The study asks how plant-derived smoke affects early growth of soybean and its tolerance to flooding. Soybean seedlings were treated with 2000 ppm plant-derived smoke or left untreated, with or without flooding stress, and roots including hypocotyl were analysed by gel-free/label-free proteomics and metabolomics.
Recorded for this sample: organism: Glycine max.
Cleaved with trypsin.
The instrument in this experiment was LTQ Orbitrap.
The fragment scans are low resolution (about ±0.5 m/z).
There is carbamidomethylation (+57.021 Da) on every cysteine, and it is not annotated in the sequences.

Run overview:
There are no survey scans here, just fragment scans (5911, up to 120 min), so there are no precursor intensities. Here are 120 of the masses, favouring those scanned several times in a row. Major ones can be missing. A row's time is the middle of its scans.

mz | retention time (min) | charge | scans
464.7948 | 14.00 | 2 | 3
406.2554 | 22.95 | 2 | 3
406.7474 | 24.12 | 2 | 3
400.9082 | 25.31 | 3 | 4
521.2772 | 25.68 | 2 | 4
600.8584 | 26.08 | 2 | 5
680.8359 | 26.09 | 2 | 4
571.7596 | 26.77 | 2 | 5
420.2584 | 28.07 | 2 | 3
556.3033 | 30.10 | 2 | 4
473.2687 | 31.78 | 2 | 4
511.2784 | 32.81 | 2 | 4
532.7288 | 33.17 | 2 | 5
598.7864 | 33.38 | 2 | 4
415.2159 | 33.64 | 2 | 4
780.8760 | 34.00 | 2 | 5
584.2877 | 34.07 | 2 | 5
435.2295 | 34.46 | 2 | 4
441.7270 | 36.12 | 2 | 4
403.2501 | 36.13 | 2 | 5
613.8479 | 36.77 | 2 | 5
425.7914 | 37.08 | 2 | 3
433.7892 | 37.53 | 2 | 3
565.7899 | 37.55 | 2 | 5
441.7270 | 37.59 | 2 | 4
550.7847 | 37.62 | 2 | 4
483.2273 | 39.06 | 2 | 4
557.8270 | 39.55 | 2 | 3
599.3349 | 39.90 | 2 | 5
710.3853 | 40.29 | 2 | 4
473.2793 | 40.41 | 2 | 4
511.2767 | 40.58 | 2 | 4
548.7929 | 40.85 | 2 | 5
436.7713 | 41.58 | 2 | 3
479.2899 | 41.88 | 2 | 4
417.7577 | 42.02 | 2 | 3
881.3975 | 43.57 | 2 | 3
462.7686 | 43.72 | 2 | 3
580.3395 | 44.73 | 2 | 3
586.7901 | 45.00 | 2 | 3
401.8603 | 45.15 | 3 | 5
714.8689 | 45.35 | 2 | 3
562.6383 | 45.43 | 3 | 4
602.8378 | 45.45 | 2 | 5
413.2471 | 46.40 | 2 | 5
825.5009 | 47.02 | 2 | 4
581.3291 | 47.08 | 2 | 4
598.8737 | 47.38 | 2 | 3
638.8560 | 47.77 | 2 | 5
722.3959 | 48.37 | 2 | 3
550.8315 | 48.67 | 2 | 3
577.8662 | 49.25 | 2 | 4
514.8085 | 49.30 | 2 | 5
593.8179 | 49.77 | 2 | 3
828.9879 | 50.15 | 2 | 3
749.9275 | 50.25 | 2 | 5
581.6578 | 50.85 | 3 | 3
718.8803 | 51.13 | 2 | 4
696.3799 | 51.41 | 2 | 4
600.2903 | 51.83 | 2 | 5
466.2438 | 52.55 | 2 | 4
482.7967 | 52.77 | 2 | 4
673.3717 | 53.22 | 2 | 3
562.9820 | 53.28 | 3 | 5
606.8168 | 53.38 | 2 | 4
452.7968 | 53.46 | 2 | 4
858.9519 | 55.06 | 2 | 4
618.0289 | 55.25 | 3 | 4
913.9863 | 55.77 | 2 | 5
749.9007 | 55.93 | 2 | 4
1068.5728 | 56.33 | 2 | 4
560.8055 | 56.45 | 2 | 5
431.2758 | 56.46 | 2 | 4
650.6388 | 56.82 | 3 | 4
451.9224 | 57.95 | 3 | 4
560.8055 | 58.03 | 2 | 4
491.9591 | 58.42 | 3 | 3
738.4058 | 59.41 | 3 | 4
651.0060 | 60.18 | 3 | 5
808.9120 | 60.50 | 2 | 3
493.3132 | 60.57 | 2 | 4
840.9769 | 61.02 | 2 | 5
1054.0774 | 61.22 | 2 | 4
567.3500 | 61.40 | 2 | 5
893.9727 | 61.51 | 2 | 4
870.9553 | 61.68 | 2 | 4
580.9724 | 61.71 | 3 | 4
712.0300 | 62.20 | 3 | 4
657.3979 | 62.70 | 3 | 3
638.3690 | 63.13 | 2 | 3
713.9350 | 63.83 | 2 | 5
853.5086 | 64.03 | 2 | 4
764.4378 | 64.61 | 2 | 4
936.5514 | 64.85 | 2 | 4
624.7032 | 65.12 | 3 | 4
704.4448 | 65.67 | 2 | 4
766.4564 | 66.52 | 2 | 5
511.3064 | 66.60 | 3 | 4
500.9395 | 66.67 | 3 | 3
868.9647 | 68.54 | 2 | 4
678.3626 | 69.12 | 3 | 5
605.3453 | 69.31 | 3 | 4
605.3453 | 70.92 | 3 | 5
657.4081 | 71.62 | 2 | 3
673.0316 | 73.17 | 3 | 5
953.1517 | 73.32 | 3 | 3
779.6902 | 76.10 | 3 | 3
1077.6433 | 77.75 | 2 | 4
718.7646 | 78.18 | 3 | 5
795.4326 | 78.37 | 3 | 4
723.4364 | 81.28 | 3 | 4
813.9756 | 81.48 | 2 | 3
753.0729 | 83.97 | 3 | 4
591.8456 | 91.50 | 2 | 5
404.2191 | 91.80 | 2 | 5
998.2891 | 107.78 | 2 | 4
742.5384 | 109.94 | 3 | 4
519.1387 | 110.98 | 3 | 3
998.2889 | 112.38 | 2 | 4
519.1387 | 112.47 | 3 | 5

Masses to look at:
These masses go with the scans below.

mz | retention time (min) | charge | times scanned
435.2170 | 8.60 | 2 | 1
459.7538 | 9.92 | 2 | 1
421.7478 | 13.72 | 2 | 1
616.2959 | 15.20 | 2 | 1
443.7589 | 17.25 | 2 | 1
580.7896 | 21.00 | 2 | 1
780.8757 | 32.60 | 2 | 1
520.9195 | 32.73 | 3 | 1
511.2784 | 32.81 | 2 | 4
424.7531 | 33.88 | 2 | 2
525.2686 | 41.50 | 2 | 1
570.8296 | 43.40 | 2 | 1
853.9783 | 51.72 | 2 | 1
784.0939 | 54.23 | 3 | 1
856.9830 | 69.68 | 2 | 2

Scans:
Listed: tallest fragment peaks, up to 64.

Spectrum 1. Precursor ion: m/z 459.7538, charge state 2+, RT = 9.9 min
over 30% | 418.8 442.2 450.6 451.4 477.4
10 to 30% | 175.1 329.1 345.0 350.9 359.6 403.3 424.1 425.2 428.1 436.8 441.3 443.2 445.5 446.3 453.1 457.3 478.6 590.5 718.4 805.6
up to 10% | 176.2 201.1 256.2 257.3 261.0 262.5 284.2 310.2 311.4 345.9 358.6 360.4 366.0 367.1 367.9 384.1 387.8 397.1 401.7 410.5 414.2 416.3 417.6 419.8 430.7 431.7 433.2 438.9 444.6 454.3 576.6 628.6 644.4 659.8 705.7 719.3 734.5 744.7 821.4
Peak annotations: 175.1: y1+ +R; 477.4: y4+ +SQS; 718.4: y6+ +QI; 359.6: y6++; 403.3: y7++ +S; 201.1: b2+ +IS; 329.1: b3+ +Q; 442.2: b4+ +I; 414.2: a4+; 450.6: precursor-H2O++; 443.2: b4+ iso1; 478.6: y4+ iso1
Peptide matches:
#1 ISQISQSR (99%)

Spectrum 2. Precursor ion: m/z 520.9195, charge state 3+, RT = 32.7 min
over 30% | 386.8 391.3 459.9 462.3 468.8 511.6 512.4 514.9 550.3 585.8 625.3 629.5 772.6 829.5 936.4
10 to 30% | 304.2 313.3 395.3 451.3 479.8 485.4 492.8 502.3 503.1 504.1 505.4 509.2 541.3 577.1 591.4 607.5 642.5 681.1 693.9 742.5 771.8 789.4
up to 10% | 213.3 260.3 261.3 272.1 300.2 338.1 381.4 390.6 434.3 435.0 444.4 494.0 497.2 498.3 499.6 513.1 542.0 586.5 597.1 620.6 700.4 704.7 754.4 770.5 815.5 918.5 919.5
Peak annotations: 304.2: y2+ +ER; 391.3: y3+ +S; 462.3: y4+ +A; 625.3: y5+ +Y; 386.8: y6++ +F; 919.5: y7+ +F; 681.1: y11++; 642.5: b6+; 789.4: b7+ +F; 395.3: b7++; 936.4: b8+ +F; 468.8: b8++; 550.3: b9++ +Y; 585.8: b10++ +A; 629.5: b11++ +S; 693.9: b12++ +E; 444.4: y4-H2O+; 754.4: y6-H2O+; 451.3: y7-H2O++; 918.5: b8-H2O+; 459.9: b8-H2O++; 541.3: b9-H2O++; 514.9: precursor-H2O+++
Peptide matches:
#1 TVNQQAFFYASER (99%)

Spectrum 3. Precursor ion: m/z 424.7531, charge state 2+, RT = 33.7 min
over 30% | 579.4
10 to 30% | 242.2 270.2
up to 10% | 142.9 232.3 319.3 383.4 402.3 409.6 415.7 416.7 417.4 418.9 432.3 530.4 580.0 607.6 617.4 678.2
Peak annotations: 232.3: y2+ +GR; 319.3: y3+ +S; 579.4: y5+ +LF; 270.2: b3+ +LVG; 383.4: b4+ +L; 530.4: b5+ +F; 617.4: b6+ +S; 242.2: a3+; 415.7: precursor-H2O++
Peptide matches:
#1 LVGLFSGR (75%)
#2 LGVLFSGR (15%)

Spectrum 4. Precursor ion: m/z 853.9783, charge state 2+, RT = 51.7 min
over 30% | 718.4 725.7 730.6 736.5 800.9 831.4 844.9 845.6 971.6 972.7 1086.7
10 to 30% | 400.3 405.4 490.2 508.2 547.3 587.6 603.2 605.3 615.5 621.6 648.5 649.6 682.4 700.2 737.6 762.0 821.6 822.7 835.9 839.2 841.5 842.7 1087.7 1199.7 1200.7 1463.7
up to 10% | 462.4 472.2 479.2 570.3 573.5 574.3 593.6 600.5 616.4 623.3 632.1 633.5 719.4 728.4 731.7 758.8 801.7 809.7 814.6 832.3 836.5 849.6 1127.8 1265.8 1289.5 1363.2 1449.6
Peak annotations: 400.3: y3+ +RPK; 547.3: y4+ +F; 648.5: y5+ +T; 971.6: y8+ +IPI; 1086.7: y9+ +D; 1199.7: y10+ +I; 600.5: y10++; 1449.6: y12+ +SY; 725.7: y12++; 508.2: b5+; 736.5: b7+ +ID; 849.6: b8+ +I; 1463.7: b13+; 841.5: y7-NH3+; 801.7: y14-H2O++; 490.2: b5-H2O+; 603.2: b6-H2O+; 718.4: b7-H2O+; 831.4: b8-H2O+; 1289.5: b12-H2O+; 844.9: precursor-H2O++; 649.6: y5+ iso1; 719.4: b7-H2O+ iso1; 737.6: b7+ iso1; 832.3: b8-H2O+ iso1; 842.7: y7-NH3+ iso1; 972.7: y8+ iso1; 1087.7: y9+ iso1; 1200.7: y10+ iso1
Peptide matches:
#1 SGISYIDIPITFRPK (99%)

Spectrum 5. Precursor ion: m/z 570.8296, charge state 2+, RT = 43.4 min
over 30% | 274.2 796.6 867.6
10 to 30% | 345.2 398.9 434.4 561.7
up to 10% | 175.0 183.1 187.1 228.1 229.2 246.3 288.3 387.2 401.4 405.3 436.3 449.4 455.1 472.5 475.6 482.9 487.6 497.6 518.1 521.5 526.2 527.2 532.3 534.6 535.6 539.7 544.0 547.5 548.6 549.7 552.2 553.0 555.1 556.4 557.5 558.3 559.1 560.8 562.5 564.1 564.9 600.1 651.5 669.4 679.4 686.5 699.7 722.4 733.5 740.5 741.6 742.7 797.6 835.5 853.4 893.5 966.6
Peak annotations: 288.3: y2+ +LR; 401.4: y3+ +I; 472.5: y4+ +A; 796.6: y7+ +PQV; 398.9: y7++; 867.6: y8+ +A; 434.4: y8++; 274.2: b2+ +SW; 345.2: b3+ +A; 669.4: b6+ +PQV; 740.5: b7+ +A; 853.4: b8+ +I; 966.6: b9+ +L; 835.5: b8-H2O+; 246.3: a2+; 561.7: precursor-H2O++; 741.6: b7+ iso1; 797.6: y7+ iso1
Peptide matches:
#1 SWAPQVAILR (99%)

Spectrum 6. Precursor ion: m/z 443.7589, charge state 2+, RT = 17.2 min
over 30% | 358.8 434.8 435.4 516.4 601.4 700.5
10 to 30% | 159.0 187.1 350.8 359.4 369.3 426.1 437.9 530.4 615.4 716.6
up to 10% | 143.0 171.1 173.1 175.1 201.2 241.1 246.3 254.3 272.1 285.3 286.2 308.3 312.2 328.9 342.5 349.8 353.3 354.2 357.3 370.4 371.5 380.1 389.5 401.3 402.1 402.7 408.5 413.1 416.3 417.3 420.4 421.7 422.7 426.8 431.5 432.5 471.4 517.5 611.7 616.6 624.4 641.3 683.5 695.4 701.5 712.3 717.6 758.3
Peak annotations: 175.1: y1+ +R; 246.3: y2+ +A; 359.4: y3+ +L; 416.3: y4+ +G; 530.4: y5+ +N; 601.4: y6+ +A; 700.5: y7+ +V; 350.8: y7++; 187.1: b2+ +SV; 286.2: b3+ +V; 357.3: b4+ +A; 471.4: b5+ +N; 641.3: b7+ +GL; 712.3: b8+ +A; 683.5: y7-NH3+; 624.4: b7-NH3+; 159.0: a2+; 434.8: precursor-H2O++; 417.3: y4+ iso1; 701.5: y7+ iso1
Peptide matches:
#1 SVVANGLAR (99%)

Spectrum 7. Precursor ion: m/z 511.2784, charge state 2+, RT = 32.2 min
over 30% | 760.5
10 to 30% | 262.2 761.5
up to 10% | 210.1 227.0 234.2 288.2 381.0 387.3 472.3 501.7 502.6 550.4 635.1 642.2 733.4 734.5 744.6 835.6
Peak annotations: 288.2: y2+ +IR; 387.3: y3+ +V; 550.4: y4+ +Y; 760.5: y6+ +PL; 381.0: y6++; 262.2: b2+ +TC; 472.3: b4+ +PL; 234.2: a2+; 502.6: precursor-H2O++; 761.5: y6+ iso1
Peptide matches:
#1 TCPLYVIR (99%)

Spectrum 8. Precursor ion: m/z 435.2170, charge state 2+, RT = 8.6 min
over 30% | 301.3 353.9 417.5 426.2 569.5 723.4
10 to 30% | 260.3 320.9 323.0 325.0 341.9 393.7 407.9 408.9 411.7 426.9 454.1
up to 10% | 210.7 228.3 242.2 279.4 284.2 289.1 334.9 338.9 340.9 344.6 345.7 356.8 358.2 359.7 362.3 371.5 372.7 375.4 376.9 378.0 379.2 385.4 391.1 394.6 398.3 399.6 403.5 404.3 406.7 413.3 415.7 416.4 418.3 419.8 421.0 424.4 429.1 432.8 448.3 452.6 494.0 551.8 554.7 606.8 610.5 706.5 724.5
Peak annotations: 260.3: y2+ +LK; 569.5: y5+ +DGH; 706.5: y6+ +H; 353.9: y6++; 301.3: b2+ +YH; 416.4: b3+ +D; 723.4: b6+ +GHL; 398.3: b3-H2O+; 426.2: precursor-H2O++; 724.5: b6+ iso1
Peptide matches:
#1 YHDGHLK (95%)

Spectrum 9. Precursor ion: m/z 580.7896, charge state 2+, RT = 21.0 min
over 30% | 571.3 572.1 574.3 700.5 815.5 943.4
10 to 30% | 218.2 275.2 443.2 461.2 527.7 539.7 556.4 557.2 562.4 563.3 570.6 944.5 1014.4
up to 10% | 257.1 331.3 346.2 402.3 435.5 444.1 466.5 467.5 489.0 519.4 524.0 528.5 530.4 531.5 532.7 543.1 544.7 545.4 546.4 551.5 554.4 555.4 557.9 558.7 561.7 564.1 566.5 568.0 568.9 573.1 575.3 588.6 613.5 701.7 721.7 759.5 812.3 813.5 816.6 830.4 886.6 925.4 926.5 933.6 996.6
Peak annotations: 331.3: y3+ +IAK; 402.3: y4+ +A; 530.4: y5+ +Q; 700.5: y7+ +IG; 815.5: y8+ +D; 886.6: y9+ +A; 275.2: b3+ +CGG; 346.2: b4+ +A; 461.2: b5+ +D; 574.3: b6+ +I; 759.5: b8+ +GQ; 830.4: b9+ +A; 1014.4: b11+ +IA; 257.1: b3-H2O+; 443.2: b5-H2O+; 556.4: b6-H2O+; 925.4: b10-H2O+; 218.2: y2+ or b2+; 943.4: b10+ or y10+; 572.1: precursor-H2O++; 575.3: b6+ iso1; 701.7: y7+ iso1; 816.6: y8+ iso1
Peptide matches:
#1 CGGADIGQAIAK (99%)

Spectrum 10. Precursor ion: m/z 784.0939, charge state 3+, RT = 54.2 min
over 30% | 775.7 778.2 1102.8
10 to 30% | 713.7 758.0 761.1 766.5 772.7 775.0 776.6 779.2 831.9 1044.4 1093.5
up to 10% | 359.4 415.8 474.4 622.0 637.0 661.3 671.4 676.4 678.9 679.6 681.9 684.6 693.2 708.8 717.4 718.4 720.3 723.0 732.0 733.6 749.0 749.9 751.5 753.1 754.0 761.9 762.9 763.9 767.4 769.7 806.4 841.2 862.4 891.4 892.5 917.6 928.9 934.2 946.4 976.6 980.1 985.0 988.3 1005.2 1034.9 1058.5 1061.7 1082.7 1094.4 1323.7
Peak annotations: 359.4: y3+ +IVK; 917.6: y8+; 891.4: y16++; 681.9: b13++; 717.4: b14++ +A; 761.1: b15++ +S; 775.0: y14-H2O++; 766.5: b8-H2O+; 1044.4: b20-H2O++; 1093.5: b21-H2O++; 831.9: b16-H2O++ or y15-H2O++; 1102.8: b21++ or y10+; 778.2: precursor-H2O+++
Peptide matches:
#1 VLLGSVTNYVTTNASCPITIVK (90%)

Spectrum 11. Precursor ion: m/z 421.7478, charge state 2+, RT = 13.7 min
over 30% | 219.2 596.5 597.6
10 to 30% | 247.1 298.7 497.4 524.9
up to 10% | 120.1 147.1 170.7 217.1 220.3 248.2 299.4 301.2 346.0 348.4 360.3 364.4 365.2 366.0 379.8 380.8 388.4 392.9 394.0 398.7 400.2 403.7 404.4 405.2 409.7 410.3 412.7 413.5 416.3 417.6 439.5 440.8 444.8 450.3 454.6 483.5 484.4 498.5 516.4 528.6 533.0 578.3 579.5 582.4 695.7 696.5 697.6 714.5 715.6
Peak annotations: 360.3: y3+ +NVK; 497.4: y4+ +H; 596.5: y5+ +V; 298.7: y5++; 348.4: y6++ +V; 247.1: b2+ +FV; 483.5: b4+ +VH; 696.5: b6+ +NV; 219.2: a2+; 498.5: y4+ iso1; 597.6: y5+ iso1
Peptide matches:
#1 FVVHNVK (99%)

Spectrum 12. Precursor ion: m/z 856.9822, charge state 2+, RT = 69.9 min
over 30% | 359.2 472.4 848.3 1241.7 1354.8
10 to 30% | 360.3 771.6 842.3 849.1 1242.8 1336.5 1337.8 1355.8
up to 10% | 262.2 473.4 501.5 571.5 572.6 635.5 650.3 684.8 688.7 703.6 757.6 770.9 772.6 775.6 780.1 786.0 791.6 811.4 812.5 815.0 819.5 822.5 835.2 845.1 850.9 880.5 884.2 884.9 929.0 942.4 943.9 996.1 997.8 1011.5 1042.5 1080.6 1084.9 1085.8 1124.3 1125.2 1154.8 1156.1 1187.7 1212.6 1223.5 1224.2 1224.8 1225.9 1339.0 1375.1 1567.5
Peak annotations: 262.2: y2+ +DK; 359.2: y3+ +P; 472.4: y4+ +I; 571.5: y5+ +V; 771.6: y7+ +SL; 997.8: y9+ +IL; 1212.6: y12+ +GAS; 942.4: b9+; 1241.7: b12+ +SLV; 1354.8: b13+ +I; 811.4: b8-H2O+; 812.5: b8-NH3+; 1011.5: b10-H2O+; 1223.5: b12-H2O+; 1224.8: b12-NH3+; 1337.8: b13-NH3+; 848.3: precursor-H2O++; 360.3: y3+ iso1; 572.6: y5+ iso1; 772.6: y7+ iso1; 1225.9: b12-NH3+ iso1; 1242.8: b12+ iso1; 1339.0: b13-NH3+ iso1; 1355.8: b13+ iso1
Peptide matches:
#1 VTNWGASILSLVIPDK (99%)

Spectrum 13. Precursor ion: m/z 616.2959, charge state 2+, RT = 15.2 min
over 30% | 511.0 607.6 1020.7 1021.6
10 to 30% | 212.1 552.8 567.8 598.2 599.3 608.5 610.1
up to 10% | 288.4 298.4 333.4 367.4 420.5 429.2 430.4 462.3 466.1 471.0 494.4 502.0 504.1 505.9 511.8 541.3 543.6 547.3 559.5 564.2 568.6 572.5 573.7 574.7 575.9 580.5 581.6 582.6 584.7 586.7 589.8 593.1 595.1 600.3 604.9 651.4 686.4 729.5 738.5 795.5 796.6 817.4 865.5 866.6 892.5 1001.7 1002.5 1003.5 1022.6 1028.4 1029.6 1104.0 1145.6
Peak annotations: 367.4: y3+ +YGK; 651.4: y5+ +FH; 738.5: y6+ +S; 795.5: y7+ +G; 1020.7: y9+ +PQ; 511.0: y9++; 567.8: y10++ +N; 212.1: b2+ +PN; 494.4: b5+ +PQG; 581.6: b6+ +S; 865.5: b8+ +FH; 1028.4: b9+ +Y; 502.0: y9-H2O++; 607.6: precursor-H2O++; 796.6: y7+ iso1; 1021.6: y9+ iso1; 1029.6: b9+ iso1
Peptide matches:
#1 PNPQGSFHYGK (99%)

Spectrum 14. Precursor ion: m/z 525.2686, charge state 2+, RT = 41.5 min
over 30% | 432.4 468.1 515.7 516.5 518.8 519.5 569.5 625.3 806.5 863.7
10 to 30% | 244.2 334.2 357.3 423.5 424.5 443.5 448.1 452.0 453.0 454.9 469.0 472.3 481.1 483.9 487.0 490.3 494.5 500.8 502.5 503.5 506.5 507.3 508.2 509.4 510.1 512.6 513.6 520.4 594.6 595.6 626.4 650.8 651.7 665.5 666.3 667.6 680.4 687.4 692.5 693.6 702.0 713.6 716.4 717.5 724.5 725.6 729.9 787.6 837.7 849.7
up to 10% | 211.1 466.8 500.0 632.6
Peak annotations: 244.2: y2+ +PK; 357.3: y3+ +I; 472.3: y4+ +D; 569.5: y5+ +P; 716.4: y6+ +F; 863.7: y7+ +F; 432.4: y7++; 334.2: b3+ +GEF; 806.5: b7+; 516.5: precursor-H2O++; 717.5: y6+ iso1
Peptide matches:
#1 GEFFPDIPK (99%)

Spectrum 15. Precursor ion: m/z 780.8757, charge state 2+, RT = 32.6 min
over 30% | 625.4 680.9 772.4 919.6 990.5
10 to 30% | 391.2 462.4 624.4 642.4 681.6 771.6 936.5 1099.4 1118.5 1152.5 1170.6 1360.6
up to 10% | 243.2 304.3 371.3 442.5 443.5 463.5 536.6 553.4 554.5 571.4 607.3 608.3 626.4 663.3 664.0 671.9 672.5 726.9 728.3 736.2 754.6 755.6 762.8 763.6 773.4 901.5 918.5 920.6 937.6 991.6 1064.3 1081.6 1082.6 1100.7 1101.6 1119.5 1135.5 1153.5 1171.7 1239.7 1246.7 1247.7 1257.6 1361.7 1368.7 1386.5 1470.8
The same neutral mass as scan 2, in a different charge state and at about the same time. Shared peaks include scan 2's b6+, b8+, y2+, y3+, y4+, y5+, y7+ and y11++.
Peak annotations: 304.3: y2+ +ER; 391.2: y3+ +S; 462.4: y4+ +A; 625.4: y5+ +Y; 772.4: y6+ +F; 919.6: y7+ +F; 990.5: y8+ +A; 1118.5: y9+ +Q; 1246.7: y10+ +Q; 1360.6: y11+ +N; 680.9: y11++; 571.4: b5+; 642.4: b6+ +A; 936.5: b8+ +FF; 1099.4: b9+ +Y; 1170.6: b10+ +A; 1257.6: b11+ +S; 607.3: y5-H2O+; 901.5: y7-H2O+; 1100.7: y9-H2O+; 553.4: b5-H2O+; 624.4: b6-H2O+; 918.5: b8-H2O+; 1081.6: b9-H2O+; 1152.5: b10-H2O+; 1239.7: b11-H2O+; 1368.7: b12-H2O+; 463.5: y4+ iso1; 554.5: b5-H2O+ iso1; 626.4: y5+ iso1; 773.4: y6+ iso1; 920.6: y7+ iso1; 937.6: b8+ iso1; 991.6: y8+ iso1; 1119.5: y9+ iso1; 1171.7: b10+ iso1; 1247.7: y10+ iso1; 1361.7: y11+ iso1
Peptide matches:
#1 TVNQQAFFYASER (99%)

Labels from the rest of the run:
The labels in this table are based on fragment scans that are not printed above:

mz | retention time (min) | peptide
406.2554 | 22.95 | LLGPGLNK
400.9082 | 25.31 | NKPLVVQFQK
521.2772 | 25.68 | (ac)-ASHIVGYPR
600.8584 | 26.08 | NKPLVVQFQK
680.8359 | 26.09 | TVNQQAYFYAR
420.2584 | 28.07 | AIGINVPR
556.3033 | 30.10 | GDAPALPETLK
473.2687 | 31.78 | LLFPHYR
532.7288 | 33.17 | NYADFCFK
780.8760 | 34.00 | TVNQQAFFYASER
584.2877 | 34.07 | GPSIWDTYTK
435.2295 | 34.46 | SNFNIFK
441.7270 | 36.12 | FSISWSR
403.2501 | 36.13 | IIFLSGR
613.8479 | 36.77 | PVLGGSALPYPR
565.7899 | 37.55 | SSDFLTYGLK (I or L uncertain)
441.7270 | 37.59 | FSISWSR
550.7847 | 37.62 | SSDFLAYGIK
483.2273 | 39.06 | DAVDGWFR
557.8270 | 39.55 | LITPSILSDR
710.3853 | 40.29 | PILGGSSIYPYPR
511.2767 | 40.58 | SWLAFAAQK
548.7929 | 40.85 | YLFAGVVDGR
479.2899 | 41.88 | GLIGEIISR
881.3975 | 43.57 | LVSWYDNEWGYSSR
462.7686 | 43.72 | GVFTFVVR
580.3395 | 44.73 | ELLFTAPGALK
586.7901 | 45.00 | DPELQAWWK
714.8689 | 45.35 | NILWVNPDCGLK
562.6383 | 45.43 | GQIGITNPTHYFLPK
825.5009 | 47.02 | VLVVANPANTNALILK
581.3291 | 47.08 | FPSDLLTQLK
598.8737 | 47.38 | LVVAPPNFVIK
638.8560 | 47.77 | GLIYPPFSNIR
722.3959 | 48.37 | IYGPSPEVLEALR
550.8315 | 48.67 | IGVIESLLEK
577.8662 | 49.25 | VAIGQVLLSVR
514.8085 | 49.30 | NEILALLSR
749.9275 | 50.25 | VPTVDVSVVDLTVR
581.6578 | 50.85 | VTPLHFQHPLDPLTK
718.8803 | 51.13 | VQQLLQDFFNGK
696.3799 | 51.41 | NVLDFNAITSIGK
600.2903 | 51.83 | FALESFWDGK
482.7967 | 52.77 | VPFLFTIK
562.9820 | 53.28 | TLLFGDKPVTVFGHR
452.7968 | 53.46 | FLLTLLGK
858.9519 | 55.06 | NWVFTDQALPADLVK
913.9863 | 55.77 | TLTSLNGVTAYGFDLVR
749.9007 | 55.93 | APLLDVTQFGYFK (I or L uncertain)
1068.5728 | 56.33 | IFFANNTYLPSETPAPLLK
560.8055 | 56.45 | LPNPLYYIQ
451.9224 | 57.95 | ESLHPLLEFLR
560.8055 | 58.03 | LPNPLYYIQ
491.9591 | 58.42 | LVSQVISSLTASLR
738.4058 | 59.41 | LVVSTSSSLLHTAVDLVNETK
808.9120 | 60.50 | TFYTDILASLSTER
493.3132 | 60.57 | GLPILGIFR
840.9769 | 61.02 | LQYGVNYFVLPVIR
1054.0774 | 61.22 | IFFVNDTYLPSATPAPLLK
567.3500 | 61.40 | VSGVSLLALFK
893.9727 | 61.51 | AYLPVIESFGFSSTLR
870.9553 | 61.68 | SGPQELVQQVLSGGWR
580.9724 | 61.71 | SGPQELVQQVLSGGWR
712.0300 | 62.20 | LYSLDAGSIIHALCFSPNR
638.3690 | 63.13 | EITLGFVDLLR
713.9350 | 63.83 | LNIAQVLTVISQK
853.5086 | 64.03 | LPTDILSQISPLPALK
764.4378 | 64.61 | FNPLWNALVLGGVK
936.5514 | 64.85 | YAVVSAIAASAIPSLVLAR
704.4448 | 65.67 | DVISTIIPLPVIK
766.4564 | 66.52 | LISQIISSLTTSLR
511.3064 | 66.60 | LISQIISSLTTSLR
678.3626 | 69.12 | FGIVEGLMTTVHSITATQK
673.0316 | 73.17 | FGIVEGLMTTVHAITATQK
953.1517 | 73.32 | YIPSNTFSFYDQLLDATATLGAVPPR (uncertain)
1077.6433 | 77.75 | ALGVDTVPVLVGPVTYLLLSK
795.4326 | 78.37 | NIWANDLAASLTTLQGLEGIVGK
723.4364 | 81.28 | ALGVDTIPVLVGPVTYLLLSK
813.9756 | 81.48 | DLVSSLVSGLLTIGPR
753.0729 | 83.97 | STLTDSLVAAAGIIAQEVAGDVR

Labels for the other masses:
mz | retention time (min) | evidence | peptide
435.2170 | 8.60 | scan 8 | YHDGHLK
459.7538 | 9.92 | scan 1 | ISQISQSR
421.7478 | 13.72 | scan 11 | FVVHNVK
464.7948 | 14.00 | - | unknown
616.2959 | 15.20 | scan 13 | PNPQGSFHYGK
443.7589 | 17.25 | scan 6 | SVVANGLAR
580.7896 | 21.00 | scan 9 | CGGADIGQAIAK
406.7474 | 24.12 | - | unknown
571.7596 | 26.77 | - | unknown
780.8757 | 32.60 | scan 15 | TVNQQAFFYASER
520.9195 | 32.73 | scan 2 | TVNQQAFFYASER
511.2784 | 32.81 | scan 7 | TCPLYVIR
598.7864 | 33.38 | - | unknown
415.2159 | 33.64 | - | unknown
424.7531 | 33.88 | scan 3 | LVGLFSGR (uncertain)
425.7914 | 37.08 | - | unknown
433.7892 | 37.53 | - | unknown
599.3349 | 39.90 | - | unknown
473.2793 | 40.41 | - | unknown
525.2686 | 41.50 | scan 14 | GEFFPDIPK
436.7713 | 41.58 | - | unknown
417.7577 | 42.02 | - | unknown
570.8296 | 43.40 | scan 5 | SWAPQVAILR
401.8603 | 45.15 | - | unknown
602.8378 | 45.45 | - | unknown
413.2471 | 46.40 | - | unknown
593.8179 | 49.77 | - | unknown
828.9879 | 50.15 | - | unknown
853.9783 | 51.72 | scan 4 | SGISYIDIPITFRPK
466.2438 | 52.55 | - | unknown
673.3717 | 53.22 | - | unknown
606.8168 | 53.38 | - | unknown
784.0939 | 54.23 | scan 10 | VLLGSVTNYVTTNASCPITIVK
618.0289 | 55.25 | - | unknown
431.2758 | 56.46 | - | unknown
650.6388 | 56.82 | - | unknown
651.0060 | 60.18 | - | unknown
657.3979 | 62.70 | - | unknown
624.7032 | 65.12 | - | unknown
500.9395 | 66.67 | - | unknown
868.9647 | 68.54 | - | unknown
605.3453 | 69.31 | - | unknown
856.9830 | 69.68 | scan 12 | VTNWGASILSLVIPDK
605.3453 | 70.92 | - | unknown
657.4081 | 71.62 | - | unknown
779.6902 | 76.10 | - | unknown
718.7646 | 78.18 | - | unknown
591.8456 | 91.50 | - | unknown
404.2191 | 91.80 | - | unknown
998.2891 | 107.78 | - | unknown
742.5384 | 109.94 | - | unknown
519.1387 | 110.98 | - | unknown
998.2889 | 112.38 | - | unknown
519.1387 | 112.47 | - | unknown